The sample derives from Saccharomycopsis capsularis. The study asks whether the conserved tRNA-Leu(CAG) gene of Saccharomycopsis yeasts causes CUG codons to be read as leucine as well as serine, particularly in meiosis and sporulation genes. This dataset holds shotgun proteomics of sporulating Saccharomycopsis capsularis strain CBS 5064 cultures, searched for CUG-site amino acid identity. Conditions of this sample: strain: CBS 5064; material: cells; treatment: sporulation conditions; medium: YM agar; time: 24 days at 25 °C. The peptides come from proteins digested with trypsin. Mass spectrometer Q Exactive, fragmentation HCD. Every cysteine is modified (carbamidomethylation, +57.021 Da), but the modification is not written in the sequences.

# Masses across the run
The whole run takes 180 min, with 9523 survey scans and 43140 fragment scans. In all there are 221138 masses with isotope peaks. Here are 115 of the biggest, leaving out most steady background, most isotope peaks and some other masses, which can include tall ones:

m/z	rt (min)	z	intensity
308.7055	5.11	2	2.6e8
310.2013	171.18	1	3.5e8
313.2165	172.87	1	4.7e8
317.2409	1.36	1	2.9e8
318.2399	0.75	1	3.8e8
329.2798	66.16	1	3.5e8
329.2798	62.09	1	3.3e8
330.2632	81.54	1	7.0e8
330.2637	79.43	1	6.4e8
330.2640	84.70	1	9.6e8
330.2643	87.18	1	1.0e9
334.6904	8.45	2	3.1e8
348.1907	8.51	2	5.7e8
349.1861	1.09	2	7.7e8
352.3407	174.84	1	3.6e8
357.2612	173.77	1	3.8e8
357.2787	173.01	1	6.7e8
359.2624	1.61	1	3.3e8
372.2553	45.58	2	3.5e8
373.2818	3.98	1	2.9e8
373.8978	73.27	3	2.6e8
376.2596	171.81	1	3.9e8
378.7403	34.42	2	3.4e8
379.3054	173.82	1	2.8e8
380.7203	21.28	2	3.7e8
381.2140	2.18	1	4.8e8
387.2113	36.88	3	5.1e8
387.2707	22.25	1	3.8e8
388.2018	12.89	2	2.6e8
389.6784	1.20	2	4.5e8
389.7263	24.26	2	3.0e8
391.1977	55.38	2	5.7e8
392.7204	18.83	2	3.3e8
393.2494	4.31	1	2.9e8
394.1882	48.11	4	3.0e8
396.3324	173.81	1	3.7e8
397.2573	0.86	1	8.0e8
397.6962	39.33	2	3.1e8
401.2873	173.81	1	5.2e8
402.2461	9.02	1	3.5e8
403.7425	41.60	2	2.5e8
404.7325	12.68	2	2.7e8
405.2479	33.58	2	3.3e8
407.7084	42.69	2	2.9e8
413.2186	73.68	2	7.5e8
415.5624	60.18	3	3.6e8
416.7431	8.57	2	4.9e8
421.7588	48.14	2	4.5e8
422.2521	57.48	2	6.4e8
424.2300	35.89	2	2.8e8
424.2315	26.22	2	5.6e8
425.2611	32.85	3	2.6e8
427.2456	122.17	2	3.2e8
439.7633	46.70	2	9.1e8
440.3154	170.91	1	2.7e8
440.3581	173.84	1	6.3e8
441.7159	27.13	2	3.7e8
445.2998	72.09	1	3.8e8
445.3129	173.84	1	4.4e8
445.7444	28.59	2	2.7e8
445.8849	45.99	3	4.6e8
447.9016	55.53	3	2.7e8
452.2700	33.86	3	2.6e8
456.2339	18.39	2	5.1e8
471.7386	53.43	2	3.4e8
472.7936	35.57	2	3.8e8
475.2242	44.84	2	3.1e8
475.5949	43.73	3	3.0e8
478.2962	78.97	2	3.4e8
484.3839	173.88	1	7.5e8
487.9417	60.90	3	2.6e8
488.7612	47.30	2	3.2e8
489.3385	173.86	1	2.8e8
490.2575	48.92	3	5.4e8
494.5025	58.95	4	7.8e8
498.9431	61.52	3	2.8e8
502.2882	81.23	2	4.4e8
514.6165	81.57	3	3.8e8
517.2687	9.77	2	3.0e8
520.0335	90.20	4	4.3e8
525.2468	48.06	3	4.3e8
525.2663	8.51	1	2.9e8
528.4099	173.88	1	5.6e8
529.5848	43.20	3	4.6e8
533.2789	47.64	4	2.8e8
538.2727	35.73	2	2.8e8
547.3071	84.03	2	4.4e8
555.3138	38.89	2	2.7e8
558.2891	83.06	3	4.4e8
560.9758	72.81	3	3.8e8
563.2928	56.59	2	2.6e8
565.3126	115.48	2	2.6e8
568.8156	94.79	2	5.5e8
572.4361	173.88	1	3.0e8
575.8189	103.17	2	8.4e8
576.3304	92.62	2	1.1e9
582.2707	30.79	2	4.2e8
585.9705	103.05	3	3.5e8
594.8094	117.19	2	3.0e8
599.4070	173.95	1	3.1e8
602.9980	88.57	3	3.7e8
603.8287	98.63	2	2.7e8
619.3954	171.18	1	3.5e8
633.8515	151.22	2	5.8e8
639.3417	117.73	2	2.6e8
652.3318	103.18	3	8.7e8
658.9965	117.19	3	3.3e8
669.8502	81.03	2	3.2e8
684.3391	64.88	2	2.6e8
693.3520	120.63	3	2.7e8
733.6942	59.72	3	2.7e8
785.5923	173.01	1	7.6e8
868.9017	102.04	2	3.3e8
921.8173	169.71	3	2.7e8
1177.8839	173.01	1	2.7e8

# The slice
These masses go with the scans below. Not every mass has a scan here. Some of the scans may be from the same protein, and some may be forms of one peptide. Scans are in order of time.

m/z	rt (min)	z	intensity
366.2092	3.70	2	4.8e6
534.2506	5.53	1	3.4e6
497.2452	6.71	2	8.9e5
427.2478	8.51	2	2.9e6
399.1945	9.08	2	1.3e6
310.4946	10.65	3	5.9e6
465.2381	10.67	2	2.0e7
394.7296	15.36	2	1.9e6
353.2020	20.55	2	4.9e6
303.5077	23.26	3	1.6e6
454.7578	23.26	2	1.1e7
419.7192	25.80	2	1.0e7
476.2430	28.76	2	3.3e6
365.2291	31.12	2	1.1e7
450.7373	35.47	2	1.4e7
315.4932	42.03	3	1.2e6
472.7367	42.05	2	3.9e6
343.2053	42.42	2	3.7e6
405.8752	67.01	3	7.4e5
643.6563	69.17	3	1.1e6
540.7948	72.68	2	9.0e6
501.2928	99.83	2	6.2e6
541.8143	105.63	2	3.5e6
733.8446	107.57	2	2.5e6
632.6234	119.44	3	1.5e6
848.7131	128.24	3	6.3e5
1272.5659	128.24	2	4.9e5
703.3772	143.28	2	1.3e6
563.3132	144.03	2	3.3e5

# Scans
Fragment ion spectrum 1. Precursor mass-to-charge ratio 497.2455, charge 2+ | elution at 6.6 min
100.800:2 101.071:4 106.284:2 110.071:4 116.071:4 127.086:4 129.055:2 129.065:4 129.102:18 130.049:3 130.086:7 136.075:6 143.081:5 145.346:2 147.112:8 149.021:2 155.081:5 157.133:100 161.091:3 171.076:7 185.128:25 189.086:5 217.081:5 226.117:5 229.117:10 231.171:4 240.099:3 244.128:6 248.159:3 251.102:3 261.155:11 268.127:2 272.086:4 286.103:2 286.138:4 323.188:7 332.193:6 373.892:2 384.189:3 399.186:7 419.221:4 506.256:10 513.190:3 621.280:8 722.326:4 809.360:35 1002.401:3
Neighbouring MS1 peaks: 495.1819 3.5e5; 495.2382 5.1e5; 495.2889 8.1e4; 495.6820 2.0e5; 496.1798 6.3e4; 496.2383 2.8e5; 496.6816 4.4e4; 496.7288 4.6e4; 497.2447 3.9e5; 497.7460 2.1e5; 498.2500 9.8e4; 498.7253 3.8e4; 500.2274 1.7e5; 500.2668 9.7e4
Proposed sequence: not identified

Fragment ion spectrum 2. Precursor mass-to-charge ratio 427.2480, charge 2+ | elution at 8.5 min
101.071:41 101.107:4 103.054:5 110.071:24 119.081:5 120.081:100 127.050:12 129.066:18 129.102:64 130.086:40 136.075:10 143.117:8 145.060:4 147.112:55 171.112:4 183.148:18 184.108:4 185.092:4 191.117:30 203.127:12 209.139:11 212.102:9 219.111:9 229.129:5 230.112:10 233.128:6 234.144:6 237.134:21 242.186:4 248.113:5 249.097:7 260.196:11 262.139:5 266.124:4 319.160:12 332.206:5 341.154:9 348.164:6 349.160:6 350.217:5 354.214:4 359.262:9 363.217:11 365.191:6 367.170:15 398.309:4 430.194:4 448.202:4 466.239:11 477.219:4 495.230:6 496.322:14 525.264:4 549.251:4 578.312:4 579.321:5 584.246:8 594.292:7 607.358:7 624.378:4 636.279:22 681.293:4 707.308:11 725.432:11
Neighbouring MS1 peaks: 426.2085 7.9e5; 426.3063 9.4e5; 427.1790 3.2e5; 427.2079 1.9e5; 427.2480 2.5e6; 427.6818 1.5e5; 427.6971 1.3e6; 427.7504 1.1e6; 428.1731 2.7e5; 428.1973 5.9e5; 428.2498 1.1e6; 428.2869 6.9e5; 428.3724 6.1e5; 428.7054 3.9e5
Proposed sequence: GATQHVLK [99%]
Source protein: T-complex protein 1 subunit zeta (DASC09_010120, A0AAV5QG01, Saccharomycopsis crataegensis)
Peak annotations: 101.071 a(2), 101.107 imm K, 110.071 imm H, 129.066 b(2), 129.102 y(1)-H2O, 130.086 y(1)-NH3, 147.112 y(1), 212.102 b(3)-H2O, 230.112 b(3), 242.186 y(2)-H2O, 260.196 y(2), 349.160 int TQH-H2O, 350.217 int HVL, 354.214 y(6)-H2O(2+), 359.262 y(3), 363.217 y(6)(2+), 365.191 int QHV, 367.170 int TQH, 466.239 int TQHV, 477.219 b(5)-H2O, 495.230 b(5), 496.322 y(4), 594.292 b(6), 607.358 y(5)-NH3, 624.378 y(5), 725.432 y(6)

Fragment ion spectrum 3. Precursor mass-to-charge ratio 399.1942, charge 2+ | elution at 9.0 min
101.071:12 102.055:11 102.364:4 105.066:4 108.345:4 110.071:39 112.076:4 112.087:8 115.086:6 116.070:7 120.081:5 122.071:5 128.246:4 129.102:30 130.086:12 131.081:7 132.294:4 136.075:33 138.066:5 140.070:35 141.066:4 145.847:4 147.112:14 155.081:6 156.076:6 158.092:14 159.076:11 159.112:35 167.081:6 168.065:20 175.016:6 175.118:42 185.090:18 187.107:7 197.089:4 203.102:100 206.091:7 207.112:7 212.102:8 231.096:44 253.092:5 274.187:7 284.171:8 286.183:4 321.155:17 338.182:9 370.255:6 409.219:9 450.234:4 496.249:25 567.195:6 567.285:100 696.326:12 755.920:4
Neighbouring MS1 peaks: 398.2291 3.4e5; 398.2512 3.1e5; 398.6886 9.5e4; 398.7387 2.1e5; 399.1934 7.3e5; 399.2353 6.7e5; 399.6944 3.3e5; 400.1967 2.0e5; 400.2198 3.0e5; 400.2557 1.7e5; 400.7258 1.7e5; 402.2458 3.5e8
Proposed sequence: TEASAYR [99%]
Source protein: Chromatin-silencing transcriptional regulator (DASC09_046740, A0AAV5QS95, Saccharomycopsis crataegensis)
Peak annotations: 102.055 imm E, 112.087 imm R-NH3, 131.081 int AS-CO, 136.075 imm Y, 141.066 int AS-H2O, 158.092 y(1)-NH3, 159.076 int AS, 175.118 y(1), 203.102 a(2), 231.096 b(2), 321.155 y(2)-NH3, 338.182 y(2), 409.219 y(3), 496.249 y(4), 567.285 y(5), 696.326 y(6)

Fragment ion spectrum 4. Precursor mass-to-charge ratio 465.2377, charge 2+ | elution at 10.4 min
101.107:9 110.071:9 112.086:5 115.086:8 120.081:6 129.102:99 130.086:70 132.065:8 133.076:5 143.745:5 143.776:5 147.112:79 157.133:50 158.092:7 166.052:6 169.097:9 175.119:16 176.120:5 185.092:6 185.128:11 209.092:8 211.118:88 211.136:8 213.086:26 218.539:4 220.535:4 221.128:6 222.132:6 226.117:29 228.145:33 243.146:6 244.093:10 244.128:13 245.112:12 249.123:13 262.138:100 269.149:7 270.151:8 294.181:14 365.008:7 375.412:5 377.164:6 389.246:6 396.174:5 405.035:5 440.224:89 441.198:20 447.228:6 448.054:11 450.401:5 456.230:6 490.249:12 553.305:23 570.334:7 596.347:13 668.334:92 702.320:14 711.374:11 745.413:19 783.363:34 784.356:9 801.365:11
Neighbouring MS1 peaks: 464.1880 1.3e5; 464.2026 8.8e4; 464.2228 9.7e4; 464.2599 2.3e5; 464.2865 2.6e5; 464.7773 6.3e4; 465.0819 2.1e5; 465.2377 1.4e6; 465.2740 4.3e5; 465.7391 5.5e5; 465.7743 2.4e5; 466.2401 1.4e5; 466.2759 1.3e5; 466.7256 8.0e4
Proposed sequence: ARPDIDDK [99%]
Source protein: ATP synthase subunit d, mitochondrial (DASC09_022570, A0AAV5QJF3, Saccharomycopsis crataegensis)
Peak annotations: 101.107 imm K, 112.086 imm R-NH3, 129.102 y(1)-H2O, 130.086 y(1)-NH3, 147.112 y(1), 185.092 int PD-CO, 211.118 b(2)-NH3, 213.086 int PD, 228.145 b(2), 244.128 y(2)-H2O, 245.112 y(2)-NH3, 262.138 y(2), 377.164 y(3), 440.224 b(4), 441.198 int PDID, 456.230 precursor-H2O(2+), 490.249 y(4), 553.305 b(5), 668.334 b(6), 702.320 y(6), 783.363 b(7)

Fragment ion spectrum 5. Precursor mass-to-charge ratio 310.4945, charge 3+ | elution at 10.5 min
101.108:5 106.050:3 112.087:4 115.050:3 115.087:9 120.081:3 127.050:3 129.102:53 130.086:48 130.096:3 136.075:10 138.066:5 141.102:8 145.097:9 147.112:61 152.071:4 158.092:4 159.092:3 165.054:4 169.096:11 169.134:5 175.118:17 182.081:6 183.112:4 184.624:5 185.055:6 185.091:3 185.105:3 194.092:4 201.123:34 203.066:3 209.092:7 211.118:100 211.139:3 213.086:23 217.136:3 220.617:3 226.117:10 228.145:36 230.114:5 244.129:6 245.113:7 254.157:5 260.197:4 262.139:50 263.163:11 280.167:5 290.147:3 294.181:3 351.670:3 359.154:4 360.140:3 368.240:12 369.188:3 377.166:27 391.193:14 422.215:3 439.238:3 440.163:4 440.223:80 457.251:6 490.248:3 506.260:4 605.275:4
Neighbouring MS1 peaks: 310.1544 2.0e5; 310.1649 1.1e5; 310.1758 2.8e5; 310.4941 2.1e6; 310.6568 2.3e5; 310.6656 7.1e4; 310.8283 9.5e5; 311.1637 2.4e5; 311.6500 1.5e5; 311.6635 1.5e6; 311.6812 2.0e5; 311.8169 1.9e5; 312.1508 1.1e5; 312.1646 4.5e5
Same neutral mass as scan 4, at another charge and at about the same time. Recurring here: scan 4's b(2), b(4), y(1), y(2), y(3) and y(4).
Proposed sequence: ARPDIDDK [99%]
Source protein: ATP synthase subunit d, mitochondrial (DASC09_022570, A0AAV5QJF3, Saccharomycopsis crataegensis)
Peak annotations: 101.108 imm K, 112.087 imm R-NH3, 129.102 y(1)-H2O, 130.086 y(1)-NH3, 147.112 y(1), 185.091 int PD-CO, 211.118 b(2)-NH3, 213.086 int PD, 220.617 b(4)(2+), 228.145 b(2), 244.129 y(2)-H2O, 245.113 y(2)-NH3, 262.139 y(2), 351.670 y(6)(2+), 359.154 y(3)-H2O, 360.140 y(3)-NH3, 369.188 int RPD, 377.166 y(3), 422.215 b(4)-H2O, 440.223 b(4), 490.248 y(4), 605.275 y(5)

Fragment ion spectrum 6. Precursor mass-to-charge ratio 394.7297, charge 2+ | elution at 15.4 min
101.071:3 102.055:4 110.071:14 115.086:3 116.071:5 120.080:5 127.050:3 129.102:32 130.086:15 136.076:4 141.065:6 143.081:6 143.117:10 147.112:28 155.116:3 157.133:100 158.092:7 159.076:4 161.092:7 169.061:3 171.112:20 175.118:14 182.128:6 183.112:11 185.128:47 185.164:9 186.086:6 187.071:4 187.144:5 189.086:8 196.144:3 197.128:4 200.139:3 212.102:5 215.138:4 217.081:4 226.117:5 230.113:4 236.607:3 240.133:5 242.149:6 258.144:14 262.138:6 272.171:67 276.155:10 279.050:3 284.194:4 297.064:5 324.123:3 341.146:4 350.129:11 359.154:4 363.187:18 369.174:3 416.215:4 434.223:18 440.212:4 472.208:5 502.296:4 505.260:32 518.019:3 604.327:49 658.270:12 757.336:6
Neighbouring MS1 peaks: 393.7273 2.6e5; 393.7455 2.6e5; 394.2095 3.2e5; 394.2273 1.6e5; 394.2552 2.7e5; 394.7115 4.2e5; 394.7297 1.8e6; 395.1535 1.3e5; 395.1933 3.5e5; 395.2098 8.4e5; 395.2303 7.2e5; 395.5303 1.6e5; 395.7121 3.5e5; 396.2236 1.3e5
Proposed sequence: ALVAASEK [95%]
Source protein: Ssz1 protein (DASC09_049550, A0AAV5QRT9, Saccharomycopsis crataegensis)
Peak annotations: 102.055 imm E, 115.086 int AA-CO, 129.102 y(1)-H2O, 130.086 y(1)-NH3, 141.065 int AS-H2O, 143.081 int AA, 143.117 int VA-CO, 147.112 y(1), 157.133 a(2), 159.076 int AS, 171.112 int VA, 185.128 b(2), 189.086 int SE-CO, 212.102 int AAS-H2O, 217.081 int SE, 230.113 int AAS, 242.149 int VAA, 258.144 y(2)-H2O, 276.155 y(2), 284.194 b(3), 359.154 int AASE, 363.187 y(3), 416.215 y(4)-H2O, 434.223 y(4), 505.260 y(5), 604.327 y(6)

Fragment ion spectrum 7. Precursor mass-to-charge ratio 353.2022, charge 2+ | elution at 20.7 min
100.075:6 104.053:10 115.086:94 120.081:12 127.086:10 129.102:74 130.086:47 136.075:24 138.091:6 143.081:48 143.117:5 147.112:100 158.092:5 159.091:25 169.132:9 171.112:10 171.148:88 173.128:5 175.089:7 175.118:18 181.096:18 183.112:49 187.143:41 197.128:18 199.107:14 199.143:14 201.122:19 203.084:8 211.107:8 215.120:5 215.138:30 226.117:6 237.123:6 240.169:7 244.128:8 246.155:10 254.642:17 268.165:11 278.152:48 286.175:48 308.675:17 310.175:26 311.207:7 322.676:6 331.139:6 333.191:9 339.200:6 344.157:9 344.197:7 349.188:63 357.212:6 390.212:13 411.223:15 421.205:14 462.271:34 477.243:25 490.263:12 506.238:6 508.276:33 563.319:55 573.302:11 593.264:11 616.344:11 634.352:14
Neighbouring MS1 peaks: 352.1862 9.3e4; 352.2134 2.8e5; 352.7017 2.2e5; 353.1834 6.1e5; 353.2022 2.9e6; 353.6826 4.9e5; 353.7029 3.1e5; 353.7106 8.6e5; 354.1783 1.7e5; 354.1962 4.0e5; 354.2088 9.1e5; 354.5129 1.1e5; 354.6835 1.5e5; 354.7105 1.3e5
Proposed sequence: AATLAMK [99%]
Source protein: dihydrolipoyllysine-residue succinyltransferase (DASC09_058470, A0AAV5QUA5, Saccharomycopsis crataegensis)
Peak annotations: 104.053 imm M, 115.086 a(2), 129.102 y(1)-H2O, 130.086 y(1)-NH3, 143.081 b(2), 147.112 y(1), 175.089 int AM-CO, 187.143 int TL-CO, 197.128 int TL-H2O, 203.084 int AM, 215.138 int TL, 226.117 b(3)-H2O, 244.128 b(3), 268.165 int ATL-H2O, 278.152 y(2), 286.175 int ATL, 308.675 y(6)-H2O(2+), 339.200 b(4)-H2O, 344.197 precursor-H2O(2+), 349.188 y(3), 357.212 b(4), 462.271 y(4), 563.319 y(5), 616.344 y(6)-H2O, 634.352 y(6)

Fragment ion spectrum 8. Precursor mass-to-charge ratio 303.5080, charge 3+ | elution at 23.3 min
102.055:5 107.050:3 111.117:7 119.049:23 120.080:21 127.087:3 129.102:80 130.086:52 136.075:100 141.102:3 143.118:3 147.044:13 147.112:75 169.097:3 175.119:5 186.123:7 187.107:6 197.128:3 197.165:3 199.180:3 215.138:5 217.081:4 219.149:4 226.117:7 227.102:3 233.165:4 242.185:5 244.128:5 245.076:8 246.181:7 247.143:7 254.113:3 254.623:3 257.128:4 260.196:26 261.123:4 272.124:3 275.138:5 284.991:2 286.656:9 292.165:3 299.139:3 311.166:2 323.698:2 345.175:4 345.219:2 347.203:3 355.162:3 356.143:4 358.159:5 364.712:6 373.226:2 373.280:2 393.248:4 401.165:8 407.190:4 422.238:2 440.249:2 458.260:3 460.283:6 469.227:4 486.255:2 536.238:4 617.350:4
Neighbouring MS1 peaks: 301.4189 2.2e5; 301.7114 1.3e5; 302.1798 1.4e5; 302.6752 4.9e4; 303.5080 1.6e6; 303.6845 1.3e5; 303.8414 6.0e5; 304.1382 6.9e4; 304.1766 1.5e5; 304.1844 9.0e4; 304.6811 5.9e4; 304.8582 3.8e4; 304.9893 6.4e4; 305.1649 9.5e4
Proposed sequence: YKDEIIK [98%]
Source protein: dihydrolipoyllysine-residue succinyltransferase (DASC09_058470, A0AAV5QUA5, Saccharomycopsis crataegensis)
Peak annotations: 102.055 imm E, 129.102 y(1)-H2O, 130.086 y(1)-NH3, 136.075 imm Y, 147.112 y(1), 217.081 int DE-CO, 242.185 y(2)-H2O, 244.128 int KD, 245.076 int DE, 260.196 y(2), 275.138 b(2)-NH3, 292.165 b(2), 358.159 int DEI, 364.712 y(6)-NH3(2+), 373.226 y(6)(2+), 373.280 y(3), 407.190 b(3), 486.255 int KDEI, 536.238 b(4), 617.350 y(5)

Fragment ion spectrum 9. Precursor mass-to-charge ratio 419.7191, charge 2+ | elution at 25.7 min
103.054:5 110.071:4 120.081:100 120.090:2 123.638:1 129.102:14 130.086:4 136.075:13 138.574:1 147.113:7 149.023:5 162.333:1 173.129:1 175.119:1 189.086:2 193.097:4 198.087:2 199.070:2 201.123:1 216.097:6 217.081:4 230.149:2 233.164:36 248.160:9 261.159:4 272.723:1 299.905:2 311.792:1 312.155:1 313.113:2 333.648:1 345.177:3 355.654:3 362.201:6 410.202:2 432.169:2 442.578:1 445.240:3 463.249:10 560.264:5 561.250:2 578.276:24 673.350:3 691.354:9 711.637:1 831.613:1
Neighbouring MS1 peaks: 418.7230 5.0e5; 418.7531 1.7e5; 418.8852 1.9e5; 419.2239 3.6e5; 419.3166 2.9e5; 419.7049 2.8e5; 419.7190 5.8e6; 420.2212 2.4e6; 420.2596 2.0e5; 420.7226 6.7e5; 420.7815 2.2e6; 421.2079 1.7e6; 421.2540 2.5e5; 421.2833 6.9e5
Proposed sequence: FLDTNTK [95%]
Source protein: Mitochondrial import inner membrane translocase subunit (DASC09_036870, A0AAV5QP42, Saccharomycopsis crataegensis)
Peak annotations: 120.081 imm F, 129.102 y(1)-H2O, 130.086 y(1)-NH3, 147.113 y(1), 189.086 int DT-CO, 198.087 int TN-H2O, 199.070 int DT-H2O, 216.097 int TN, 217.081 int DT, 230.149 y(2)-H2O, 233.164 a(2), 248.160 y(2), 261.159 b(2), 345.177 y(3)-NH3, 362.201 y(3), 432.169 int DTNT, 445.240 y(4)-H2O, 463.249 y(4), 560.264 y(5)-H2O, 561.250 y(5)-NH3, 578.276 y(5), 673.350 y(6)-H2O, 691.354 y(6)

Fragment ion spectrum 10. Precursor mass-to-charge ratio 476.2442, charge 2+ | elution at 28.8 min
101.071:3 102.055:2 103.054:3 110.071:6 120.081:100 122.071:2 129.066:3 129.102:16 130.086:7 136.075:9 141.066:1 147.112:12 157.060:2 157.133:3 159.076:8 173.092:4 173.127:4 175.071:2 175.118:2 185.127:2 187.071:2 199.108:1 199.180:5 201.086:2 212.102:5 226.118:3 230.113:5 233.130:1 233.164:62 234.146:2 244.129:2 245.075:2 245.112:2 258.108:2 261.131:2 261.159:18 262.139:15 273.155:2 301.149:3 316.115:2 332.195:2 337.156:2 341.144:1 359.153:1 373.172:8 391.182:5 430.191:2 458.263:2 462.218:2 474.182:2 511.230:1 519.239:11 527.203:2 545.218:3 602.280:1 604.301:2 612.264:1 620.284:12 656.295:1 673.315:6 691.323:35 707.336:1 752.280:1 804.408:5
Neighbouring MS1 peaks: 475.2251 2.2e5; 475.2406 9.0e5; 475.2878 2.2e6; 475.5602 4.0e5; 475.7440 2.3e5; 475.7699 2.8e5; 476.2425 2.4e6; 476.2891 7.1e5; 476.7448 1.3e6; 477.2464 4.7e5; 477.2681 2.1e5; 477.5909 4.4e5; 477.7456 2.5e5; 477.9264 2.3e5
Proposed sequence: FLATGAEDK [99%]
Source protein: a variant or close relative of Chromatin-silencing transcriptional regulator (DASC09_046740, A0AAV5QS95, Saccharomycopsis crataegensis)
Peak annotations: 101.071 int GA-CO, 102.055 imm E, 120.081 imm F, 129.066 int GA, 129.102 y(1)-H2O, 130.086 y(1)-NH3, 141.066 int TG-H2O, 147.112 y(1), 157.133 int LA-CO, 159.076 int TG, 173.092 int AT, 185.127 int LA, 201.086 int AE, 212.102 int ATG-H2O, 230.113 int ATG, 233.164 a(2), 244.129 y(2)-H2O, 245.075 int ED, 245.112 y(2)-NH3, 258.108 int GAE, 261.159 b(2), 262.139 y(2), 301.149 int ATGA, 316.115 int AED, 332.195 b(3), 337.156 y(7)-H2O(2+), 359.153 int TGAE, 373.172 y(3)-H2O, 391.182 y(3), 462.218 y(4), 519.239 y(5), 602.280 y(6)-H2O, 620.284 y(6), 673.315 y(7)-H2O, 691.323 y(7), 804.408 y(8)

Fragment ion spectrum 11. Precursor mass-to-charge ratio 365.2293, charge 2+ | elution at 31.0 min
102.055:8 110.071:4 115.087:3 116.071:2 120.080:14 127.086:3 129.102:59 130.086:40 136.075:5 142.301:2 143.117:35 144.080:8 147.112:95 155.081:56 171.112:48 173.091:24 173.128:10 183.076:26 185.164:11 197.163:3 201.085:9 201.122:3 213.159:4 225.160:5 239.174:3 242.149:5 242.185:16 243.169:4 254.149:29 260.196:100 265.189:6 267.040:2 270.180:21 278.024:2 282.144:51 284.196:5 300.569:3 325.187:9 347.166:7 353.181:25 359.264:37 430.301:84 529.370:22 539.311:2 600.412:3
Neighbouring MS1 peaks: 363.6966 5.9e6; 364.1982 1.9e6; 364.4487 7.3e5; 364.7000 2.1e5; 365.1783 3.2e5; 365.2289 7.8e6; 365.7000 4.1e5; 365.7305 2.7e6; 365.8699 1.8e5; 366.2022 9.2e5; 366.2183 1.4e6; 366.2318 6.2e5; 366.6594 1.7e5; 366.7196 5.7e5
Proposed sequence: EAVAVLK [95%]
Source protein: L2 (DASC09_023710, A0AAV5QK44, Saccharomycopsis crataegensis)
Peak annotations: 102.055 a(1), 129.102 y(1)-H2O, 130.086 y(1)-NH3, 143.117 int AV-CO, 147.112 y(1), 171.112 int AV, 173.091 a(2), 183.076 b(2)-H2O, 185.164 int VL-CO, 201.085 b(2), 213.159 int VL, 242.149 int AVA, 242.185 y(2)-H2O, 243.169 y(2)-NH3, 260.196 y(2), 265.189 y(5)(2+), 270.180 int VAV, 282.144 b(3)-H2O, 284.196 int AVL, 353.181 b(4)-H2O, 359.264 y(3), 430.301 y(4), 529.370 y(5)

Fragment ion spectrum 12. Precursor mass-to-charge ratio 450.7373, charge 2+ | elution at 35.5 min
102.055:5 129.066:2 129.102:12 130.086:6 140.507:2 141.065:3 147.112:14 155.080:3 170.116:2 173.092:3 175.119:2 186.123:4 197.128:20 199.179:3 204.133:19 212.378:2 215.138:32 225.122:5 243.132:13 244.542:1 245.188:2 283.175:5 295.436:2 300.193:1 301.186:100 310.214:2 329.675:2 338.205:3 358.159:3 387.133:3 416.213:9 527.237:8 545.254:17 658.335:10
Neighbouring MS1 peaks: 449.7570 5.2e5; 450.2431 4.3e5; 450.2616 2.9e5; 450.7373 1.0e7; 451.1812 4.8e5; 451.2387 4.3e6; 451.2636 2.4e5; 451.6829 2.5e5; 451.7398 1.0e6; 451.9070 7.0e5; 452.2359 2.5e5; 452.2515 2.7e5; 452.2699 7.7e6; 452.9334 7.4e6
Proposed sequence: ELIEDPGK [99%]
Source protein: dihydrolipoyllysine-residue succinyltransferase (DASC09_058470, A0AAV5QUA5, Saccharomycopsis crataegensis)
Peak annotations: 102.055 a(1), 129.102 y(1)-H2O, 130.086 y(1)-NH3, 147.112 y(1), 155.080 int PG, 186.123 y(2)-H2O, 204.133 y(2), 215.138 a(2), 225.122 b(2)-H2O, 243.132 b(2), 283.175 y(3)-H2O, 301.186 y(3), 329.675 y(6)(2+), 338.205 b(3)-H2O, 358.159 int IED, 416.213 y(4), 527.237 y(5)-H2O, 545.254 y(5), 658.335 y(6)

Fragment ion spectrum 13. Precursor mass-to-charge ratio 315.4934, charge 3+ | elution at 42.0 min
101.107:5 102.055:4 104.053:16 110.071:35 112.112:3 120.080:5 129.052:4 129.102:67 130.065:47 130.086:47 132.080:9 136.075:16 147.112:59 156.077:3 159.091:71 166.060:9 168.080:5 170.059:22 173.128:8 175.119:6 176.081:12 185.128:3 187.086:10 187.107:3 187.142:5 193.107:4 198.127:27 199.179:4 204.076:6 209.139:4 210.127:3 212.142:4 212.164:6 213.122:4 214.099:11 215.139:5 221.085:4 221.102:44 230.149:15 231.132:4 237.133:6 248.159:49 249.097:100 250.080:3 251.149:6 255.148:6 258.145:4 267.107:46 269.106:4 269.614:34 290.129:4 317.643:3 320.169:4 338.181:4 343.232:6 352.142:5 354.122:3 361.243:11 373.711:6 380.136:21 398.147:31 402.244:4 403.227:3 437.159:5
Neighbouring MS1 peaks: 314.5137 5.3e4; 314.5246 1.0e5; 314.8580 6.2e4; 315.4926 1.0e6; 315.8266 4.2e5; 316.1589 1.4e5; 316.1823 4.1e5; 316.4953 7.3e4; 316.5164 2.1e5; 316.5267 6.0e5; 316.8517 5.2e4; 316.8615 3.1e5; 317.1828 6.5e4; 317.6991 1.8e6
Proposed sequence: EHMWLTK [95%]
Source protein: Actin-related protein 2 (DASC09_033370, A0AAV5QMI6, Saccharomycopsis crataegensis)
Peak annotations: 101.107 imm K, 102.055 a(1), 104.053 imm M, 110.071 imm H, 129.102 y(1)-H2O, 130.086 y(1)-NH3, 147.112 y(1), 159.091 imm W, 187.142 int LT-CO, 215.139 int LT, 230.149 y(2)-H2O, 231.132 y(2)-NH3, 248.159 y(2), 249.097 b(2)-H2O, 267.107 b(2), 269.106 int HM, 343.232 y(3)-H2O, 361.243 y(3), 380.136 b(3)-H2O, 398.147 b(3)

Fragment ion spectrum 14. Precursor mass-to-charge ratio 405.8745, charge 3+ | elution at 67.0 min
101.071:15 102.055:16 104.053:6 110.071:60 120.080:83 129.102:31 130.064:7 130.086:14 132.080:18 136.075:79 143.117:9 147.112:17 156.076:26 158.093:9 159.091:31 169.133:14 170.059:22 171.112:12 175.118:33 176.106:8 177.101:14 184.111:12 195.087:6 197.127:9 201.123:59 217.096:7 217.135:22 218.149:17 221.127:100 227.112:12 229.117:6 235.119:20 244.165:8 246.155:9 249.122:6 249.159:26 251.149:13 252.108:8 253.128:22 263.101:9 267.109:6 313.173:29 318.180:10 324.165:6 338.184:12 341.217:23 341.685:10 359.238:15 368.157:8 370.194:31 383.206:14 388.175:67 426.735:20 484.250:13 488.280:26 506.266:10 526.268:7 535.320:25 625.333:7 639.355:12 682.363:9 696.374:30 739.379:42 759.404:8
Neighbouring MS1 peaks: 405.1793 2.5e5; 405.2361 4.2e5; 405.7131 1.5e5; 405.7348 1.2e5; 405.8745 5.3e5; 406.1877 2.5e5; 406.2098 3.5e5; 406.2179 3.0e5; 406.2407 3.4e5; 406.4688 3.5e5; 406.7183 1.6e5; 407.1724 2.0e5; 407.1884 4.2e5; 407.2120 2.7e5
Proposed sequence: TFDLGGHELAR [99%]
Source protein: Small COPII coat GTPase SAR1 (DASC09_042780, A0AAV5QQ84, Saccharomycopsis crataegensis)
Peak annotations: 102.055 imm E, 110.071 imm H, 120.080 imm F, 158.093 y(1)-NH3, 175.118 y(1), 221.127 a(2), 246.155 y(2), 249.122 b(2), 252.108 int GGH, 313.173 y(5)(2+), 341.685 y(6)(2+), 359.238 y(3), 370.194 y(7)(2+), 426.735 y(8)(2+), 484.250 y(9)(2+), 488.280 y(4), 625.333 y(5), 682.363 y(6), 739.379 y(7)

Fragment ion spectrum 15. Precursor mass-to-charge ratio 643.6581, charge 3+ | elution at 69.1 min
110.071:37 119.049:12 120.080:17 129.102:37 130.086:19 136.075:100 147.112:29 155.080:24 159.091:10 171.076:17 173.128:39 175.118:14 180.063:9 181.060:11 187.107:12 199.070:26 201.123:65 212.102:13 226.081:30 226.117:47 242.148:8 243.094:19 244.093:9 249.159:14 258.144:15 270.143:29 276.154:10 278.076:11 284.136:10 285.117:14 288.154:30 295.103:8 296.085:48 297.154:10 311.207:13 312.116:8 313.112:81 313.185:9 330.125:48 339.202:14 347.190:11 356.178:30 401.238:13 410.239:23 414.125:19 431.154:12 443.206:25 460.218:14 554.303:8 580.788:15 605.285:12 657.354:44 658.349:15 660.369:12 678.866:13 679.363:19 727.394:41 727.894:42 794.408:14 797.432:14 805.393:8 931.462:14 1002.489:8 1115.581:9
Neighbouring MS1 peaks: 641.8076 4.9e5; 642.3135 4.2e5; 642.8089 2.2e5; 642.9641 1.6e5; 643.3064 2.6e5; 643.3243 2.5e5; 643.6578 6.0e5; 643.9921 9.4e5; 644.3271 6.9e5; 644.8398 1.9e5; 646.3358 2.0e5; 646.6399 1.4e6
Proposed sequence: unassigned

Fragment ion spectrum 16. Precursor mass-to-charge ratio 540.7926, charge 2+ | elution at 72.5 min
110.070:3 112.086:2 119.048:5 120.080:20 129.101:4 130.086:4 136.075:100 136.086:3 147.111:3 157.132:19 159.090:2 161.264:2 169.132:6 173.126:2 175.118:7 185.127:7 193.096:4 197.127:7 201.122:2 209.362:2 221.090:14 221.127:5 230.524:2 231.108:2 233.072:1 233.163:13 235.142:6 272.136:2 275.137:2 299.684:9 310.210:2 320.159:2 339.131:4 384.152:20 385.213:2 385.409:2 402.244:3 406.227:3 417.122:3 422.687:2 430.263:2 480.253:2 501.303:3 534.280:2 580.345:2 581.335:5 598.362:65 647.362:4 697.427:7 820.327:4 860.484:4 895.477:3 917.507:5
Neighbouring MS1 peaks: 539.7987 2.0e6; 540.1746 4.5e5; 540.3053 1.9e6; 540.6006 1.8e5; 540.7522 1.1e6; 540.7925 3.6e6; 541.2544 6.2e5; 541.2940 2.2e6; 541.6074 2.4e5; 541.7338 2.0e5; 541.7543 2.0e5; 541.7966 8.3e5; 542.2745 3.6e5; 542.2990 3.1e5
Proposed sequence: YGYVPVINR [99%]
Source protein: Vacuolar protein sorting-associated protein 1 (DASC09_013730, A0AAV5QIS5, Saccharomycopsis crataegensis)
Peak annotations: 112.086 imm R-NH3, 136.075 imm Y, 169.132 int VP-CO, 175.118 y(1), 193.096 a(2), 197.127 int VP, 221.090 b(2), 272.136 y(2)-NH3, 299.684 y(5)(2+), 310.210 int PVI, 320.159 int GYV, 384.152 b(3), 385.213 y(3)-NH3, 402.244 y(3), 581.335 y(5)-NH3, 598.362 y(5), 697.427 y(6), 860.484 y(7), 917.507 y(8)

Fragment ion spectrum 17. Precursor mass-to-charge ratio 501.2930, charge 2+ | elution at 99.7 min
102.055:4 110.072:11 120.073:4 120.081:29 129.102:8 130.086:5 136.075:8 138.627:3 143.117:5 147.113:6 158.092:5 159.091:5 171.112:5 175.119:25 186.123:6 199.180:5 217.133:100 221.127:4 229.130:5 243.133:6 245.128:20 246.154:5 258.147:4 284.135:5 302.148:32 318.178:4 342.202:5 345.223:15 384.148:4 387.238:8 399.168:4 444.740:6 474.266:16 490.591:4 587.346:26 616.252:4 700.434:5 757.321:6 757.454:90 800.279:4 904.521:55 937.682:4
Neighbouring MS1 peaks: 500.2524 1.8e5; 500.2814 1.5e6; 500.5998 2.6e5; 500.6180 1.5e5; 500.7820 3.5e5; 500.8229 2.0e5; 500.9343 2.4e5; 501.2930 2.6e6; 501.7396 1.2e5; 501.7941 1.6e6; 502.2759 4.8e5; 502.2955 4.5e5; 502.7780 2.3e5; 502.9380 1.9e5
Proposed sequence: PFGLLEVAR [50%]; PFGILEVAR [50%]
Leucine and isoleucine cannot be told apart here.
Source protein: ACT domain-containing protein (DASC09_053810, A0AAV5QU45, Saccharomycopsis crataegensis)
Peak annotations, taking the likeliest candidate: 102.055 imm E, 120.081 imm F, 143.117 int GL-CO, 158.092 y(1)-NH3, 171.112 int GL, 175.119 y(1), 217.133 a(2), 229.130 y(2)-NH3, 243.133 int LE, 245.128 b(2), 246.154 y(2), 284.135 b(3)-H2O, 302.148 b(3), 318.178 int FGL, 342.202 y(6)-NH3(2+), 345.223 y(3), 474.266 y(4), 587.346 y(5), 700.434 y(6), 757.454 y(7), 904.521 y(8)

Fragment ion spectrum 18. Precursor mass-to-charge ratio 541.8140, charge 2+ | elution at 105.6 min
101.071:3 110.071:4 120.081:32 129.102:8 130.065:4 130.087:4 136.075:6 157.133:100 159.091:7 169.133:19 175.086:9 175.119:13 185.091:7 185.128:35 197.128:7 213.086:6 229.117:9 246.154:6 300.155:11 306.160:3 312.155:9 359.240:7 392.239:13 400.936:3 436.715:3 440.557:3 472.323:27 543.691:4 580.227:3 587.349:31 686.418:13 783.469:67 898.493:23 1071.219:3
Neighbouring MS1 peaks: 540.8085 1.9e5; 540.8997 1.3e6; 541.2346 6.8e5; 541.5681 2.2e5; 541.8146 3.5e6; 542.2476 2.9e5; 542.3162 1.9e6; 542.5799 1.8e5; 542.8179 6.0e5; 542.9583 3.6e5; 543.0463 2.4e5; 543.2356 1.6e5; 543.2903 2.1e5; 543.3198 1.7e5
Proposed sequence: AIDPVDLIAR [99%]
Source protein: Ssz1 protein (DASC09_049550, A0AAV5QRT9, Saccharomycopsis crataegensis)
Peak annotations: 157.133 a(2), 169.133 int PV-CO, 175.119 y(1), 185.091 int DP-CO, 185.128 b(2), 197.128 int PV, 213.086 int DP, 229.117 int ID, 246.154 y(2), 300.155 b(3), 312.155 int DPV, 359.240 y(3), 392.239 y(7)(2+), 472.323 y(4), 587.349 y(5), 686.418 y(6), 783.469 y(7), 898.493 y(8)

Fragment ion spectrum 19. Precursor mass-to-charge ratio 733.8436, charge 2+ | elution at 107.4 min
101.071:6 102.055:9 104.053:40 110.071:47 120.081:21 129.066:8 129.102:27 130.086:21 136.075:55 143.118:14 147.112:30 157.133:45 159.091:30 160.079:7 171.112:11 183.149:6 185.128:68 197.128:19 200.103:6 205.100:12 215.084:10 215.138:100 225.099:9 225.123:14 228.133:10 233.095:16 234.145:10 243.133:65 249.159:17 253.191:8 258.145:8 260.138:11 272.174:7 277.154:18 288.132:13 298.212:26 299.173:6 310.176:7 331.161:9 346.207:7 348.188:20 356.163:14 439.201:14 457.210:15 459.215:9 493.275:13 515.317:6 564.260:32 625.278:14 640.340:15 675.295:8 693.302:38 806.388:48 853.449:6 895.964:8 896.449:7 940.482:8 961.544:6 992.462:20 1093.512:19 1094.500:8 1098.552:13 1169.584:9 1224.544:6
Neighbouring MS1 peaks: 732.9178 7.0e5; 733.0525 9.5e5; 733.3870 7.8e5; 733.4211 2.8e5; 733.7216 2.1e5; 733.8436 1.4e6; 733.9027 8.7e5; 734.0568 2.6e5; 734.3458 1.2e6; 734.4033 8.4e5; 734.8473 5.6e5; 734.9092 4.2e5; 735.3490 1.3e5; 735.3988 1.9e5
Proposed sequence: ELMAW[Oxidation]LETENSK [35%]
Source protein: Mitochondrial import inner membrane translocase subunit (DASC09_036870, A0AAV5QP42, Saccharomycopsis crataegensis), if the peptide is right
Peak annotations: 102.055 a(1), 104.053 imm M, 129.102 y(1)-H2O, 130.086 y(1)-NH3, 147.112 y(1), 159.091 imm W, 215.138 a(2), 225.123 b(2)-H2O, 234.145 y(2), 243.133 b(2), 331.161 y(3)-NH3, 348.188 y(3), 356.163 b(3)-H2O, 459.215 y(4)-H2O, 1093.512 y(9), 1224.544 y(10)

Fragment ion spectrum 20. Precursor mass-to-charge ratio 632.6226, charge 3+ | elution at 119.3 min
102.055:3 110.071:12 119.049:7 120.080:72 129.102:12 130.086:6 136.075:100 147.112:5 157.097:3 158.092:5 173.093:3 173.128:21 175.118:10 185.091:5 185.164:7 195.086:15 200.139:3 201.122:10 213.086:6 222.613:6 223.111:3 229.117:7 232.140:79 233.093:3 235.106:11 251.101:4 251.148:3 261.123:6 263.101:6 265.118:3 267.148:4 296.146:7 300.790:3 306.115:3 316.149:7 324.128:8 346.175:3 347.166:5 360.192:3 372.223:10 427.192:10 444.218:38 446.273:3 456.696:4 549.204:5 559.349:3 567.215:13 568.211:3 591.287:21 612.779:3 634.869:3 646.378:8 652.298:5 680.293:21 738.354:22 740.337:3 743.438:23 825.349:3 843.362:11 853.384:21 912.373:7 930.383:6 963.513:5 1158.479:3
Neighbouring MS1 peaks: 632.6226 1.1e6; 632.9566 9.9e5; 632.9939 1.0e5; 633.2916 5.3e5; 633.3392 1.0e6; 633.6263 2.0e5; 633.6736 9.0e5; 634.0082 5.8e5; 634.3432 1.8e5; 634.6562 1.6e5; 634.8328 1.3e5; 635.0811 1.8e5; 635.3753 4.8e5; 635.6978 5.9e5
Proposed sequence: GHEQDIYSLDFFPDGR [99%]
Source protein: Chromatin-silencing transcriptional regulator (DASC09_046740, A0AAV5QS95, Saccharomycopsis crataegensis)
Peak annotations: 102.055 imm E, 110.071 imm H, 120.080 imm F, 136.075 imm Y, 158.092 y(1)-NH3, 173.128 int SL-CO, 175.118 y(1), 185.091 int PD-CO, 195.086 b(2), 201.122 int SL, 213.086 int PD, 222.613 y(4)(2+), 229.117 int DI, 232.140 y(2), 233.093 int YS-H2O, 235.106 int DF-CO, 251.101 int YS, 263.101 int DF, 296.146 y(5)(2+), 306.115 b(3)-H2O, 316.149 int SLD, 324.128 b(3), 347.166 y(3), 427.192 y(7)(2+), 444.218 y(4), 456.696 b(8)-H2O(2+), 549.204 b(5)-H2O, 567.215 b(5), 591.287 y(5), 652.298 a(6), 680.293 b(6), 738.354 y(6), 825.349 b(7)-H2O, 843.362 b(7), 853.384 y(7), 912.373 b(8)-H2O, 930.383 b(8)

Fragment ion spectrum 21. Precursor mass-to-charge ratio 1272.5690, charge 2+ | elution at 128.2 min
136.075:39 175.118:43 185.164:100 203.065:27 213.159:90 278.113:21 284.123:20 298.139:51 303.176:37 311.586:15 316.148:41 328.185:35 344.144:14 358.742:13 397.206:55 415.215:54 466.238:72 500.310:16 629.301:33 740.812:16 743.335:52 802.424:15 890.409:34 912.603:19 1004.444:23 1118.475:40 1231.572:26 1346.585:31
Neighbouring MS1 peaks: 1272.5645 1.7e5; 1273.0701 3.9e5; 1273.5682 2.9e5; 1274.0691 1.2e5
Proposed sequence: LVDSIDDYNYDLNNFNYYQR [99%]
Source protein: MPN domain-containing protein (DASC09_045020, A0AAV5QRZ9, Saccharomycopsis crataegensis)
Peak annotations: 136.075 imm Y, 175.118 y(1), 185.164 a(2), 203.065 int DS, 213.159 b(2), 278.113 int YN, 298.139 int DSI-H2O, 303.176 y(2), 316.148 int DSI, 328.185 b(3), 344.144 int IDD, 397.206 b(4)-H2O, 415.215 b(4), 466.238 y(3), 629.301 y(4), 743.335 y(5), 890.409 y(6), 1004.444 y(7), 1231.572 y(9)

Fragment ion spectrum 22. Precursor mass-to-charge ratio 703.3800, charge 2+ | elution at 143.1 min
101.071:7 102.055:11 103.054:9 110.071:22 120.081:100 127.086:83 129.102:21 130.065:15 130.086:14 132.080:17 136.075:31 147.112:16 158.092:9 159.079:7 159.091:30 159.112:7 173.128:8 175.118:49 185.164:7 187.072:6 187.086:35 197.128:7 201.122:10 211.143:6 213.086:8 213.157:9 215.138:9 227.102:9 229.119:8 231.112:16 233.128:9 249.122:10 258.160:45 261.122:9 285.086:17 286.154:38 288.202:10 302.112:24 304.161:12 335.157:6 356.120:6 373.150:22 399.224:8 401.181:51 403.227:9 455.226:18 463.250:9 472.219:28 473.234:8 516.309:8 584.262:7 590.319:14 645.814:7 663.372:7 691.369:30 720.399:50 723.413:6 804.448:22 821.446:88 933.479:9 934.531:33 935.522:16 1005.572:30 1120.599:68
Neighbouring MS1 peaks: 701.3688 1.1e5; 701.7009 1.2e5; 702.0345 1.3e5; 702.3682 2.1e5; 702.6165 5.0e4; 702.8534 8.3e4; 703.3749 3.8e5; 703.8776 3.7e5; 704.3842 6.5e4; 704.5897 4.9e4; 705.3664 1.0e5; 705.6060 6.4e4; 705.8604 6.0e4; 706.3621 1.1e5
Proposed sequence: VWDAITGFLVER [99%]
Source protein: Chromatin-silencing transcriptional regulator (DASC09_046740, A0AAV5QS95, Saccharomycopsis crataegensis)
Peak annotations: 102.055 imm E, 120.081 imm F, 158.092 y(1)-NH3, 159.091 imm W, 175.118 y(1), 185.164 int LV-CO, 187.072 int DA, 197.128 int IT-H2O, 201.122 int VE-CO, 213.157 int LV, 215.138 int IT, 229.119 int VE, 258.160 a(2), 286.154 b(2), 302.112 int WD, 304.161 y(2), 373.150 int WDA, 401.181 b(3), 403.227 y(3), 472.219 b(4), 516.309 y(4), 663.372 y(5), 720.399 y(6), 821.446 y(7), 934.531 y(8), 1005.572 y(9), 1120.599 y(10)

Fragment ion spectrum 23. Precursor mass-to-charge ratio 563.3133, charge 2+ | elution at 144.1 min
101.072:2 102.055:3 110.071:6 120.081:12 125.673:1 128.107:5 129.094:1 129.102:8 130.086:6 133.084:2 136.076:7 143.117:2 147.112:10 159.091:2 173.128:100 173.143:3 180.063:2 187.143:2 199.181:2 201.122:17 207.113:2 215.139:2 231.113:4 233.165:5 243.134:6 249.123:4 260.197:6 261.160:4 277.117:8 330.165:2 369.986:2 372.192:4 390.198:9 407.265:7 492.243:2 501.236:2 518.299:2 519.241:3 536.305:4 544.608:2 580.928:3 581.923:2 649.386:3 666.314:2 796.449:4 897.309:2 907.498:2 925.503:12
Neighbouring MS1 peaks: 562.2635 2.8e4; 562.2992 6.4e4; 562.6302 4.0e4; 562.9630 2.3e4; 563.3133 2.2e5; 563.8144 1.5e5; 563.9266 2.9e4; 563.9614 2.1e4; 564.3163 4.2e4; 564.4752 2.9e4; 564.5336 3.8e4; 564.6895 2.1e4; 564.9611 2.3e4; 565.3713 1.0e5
Proposed sequence: SIEFLEFLK [99%]
Source protein: AP-3 complex subunit delta (DASC09_052500, A0AAV5QUR7, Saccharomycopsis crataegensis)
Peak annotations: 102.055 imm E, 120.081 imm F, 129.102 y(1)-H2O, 130.086 y(1)-NH3, 147.112 y(1), 173.128 a(2), 201.122 b(2), 215.139 int IE-CO, 233.165 int FL-CO, 243.134 int IE, 249.123 int EF-CO, 260.197 y(2), 261.160 int FL, 277.117 int EF, 330.165 b(3), 372.192 int IEF-H2O, 390.198 int IEF, 407.265 y(3), 518.299 y(4)-H2O, 519.241 int EFLE, 536.305 y(4), 649.386 y(5), 796.449 y(6), 907.498 y(7)-H2O, 925.503 y(7)

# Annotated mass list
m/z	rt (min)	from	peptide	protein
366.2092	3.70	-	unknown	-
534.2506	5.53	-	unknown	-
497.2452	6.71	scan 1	unknown	-
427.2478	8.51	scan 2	GATQHVLK	T-complex protein 1 subunit zeta (A0AAV5QG01)
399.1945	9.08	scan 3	TEASAYR	Chromatin-silencing transcriptional regulator (A0AAV5QS95)
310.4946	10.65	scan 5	ARPDIDDK	ATP synthase subunit d, mitochondrial (A0AAV5QJF3)
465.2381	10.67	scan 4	ARPDIDDK	ATP synthase subunit d, mitochondrial (A0AAV5QJF3)
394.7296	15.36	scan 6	ALVAASEK	Ssz1 protein (A0AAV5QRT9)
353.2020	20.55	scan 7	AATLAMK	dihydrolipoyllysine-residue succinyltransferase (A0AAV5QUA5)
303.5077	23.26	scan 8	YKDEIIK	dihydrolipoyllysine-residue succinyltransferase (A0AAV5QUA5)
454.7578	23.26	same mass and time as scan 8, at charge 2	YKDEIIK	dihydrolipoyllysine-residue succinyltransferase (A0AAV5QUA5)
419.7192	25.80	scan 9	FLDTNTK	Mitochondrial import inner membrane translocase subunit (A0AAV5QP42)
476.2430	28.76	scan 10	FLATGAEDK	a variant or close relative of Chromatin-silencing transcriptional regulator (A0AAV5QS95)
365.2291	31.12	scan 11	EAVAVLK	L2 (A0AAV5QK44)
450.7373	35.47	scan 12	ELIEDPGK	dihydrolipoyllysine-residue succinyltransferase (A0AAV5QUA5)
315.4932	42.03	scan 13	EHMWLTK	Actin-related protein 2 (A0AAV5QMI6)
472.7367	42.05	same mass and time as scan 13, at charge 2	EHMWLTK	Actin-related protein 2 (A0AAV5QMI6)
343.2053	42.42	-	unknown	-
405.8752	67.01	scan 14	TFDLGGHELAR	Small COPII coat GTPase SAR1 (A0AAV5QQ84)
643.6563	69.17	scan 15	unknown	-
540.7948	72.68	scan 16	YGYVPVINR	Vacuolar protein sorting-associated protein 1 (A0AAV5QIS5)
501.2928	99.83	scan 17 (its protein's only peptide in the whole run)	PFGLLEVAR (I or L uncertain)	ACT domain-containing protein (A0AAV5QU45) (rests on one peptide)
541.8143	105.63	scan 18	AIDPVDLIAR	Ssz1 protein (A0AAV5QRT9)
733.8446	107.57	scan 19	ELMAW[Oxidation]LETENSK (only a guess)	Mitochondrial import inner membrane translocase subunit (A0AAV5QP42), if the peptide is right
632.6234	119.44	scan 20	GHEQDIYSLDFFPDGR	Chromatin-silencing transcriptional regulator (A0AAV5QS95)
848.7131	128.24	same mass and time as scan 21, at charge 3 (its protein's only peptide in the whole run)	LVDSIDDYNYDLNNFNYYQR	MPN domain-containing protein (A0AAV5QRZ9) (rests on one peptide)
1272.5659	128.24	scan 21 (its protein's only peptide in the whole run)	LVDSIDDYNYDLNNFNYYQR	MPN domain-containing protein (A0AAV5QRZ9) (rests on one peptide)
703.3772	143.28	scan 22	VWDAITGFLVER	Chromatin-silencing transcriptional regulator (A0AAV5QS95)
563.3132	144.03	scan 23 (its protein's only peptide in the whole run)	SIEFLEFLK	AP-3 complex subunit delta (A0AAV5QUR7) (rests on one peptide)

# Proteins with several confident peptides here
- Scans 3, 10, 20 and 22: 4 peptides of Chromatin-silencing transcriptional regulator (DASC09_046740, A0AAV5QS95, Saccharomycopsis crataegensis) or of its close relatives.
- Scans 6 and 18: 2 peptides of Ssz1 protein (DASC09_049550, A0AAV5QRT9, Saccharomycopsis crataegensis). These scans cover residues 155-162 and 367-376 of its 544 residues.
- Scans 7, 8 and 12: 3 peptides of dihydrolipoyllysine-residue succinyltransferase (DASC09_058470, A0AAV5QUA5, Saccharomycopsis crataegensis). These scans cover residues 263-269, 284-290 and 436-443 of its 447 residues.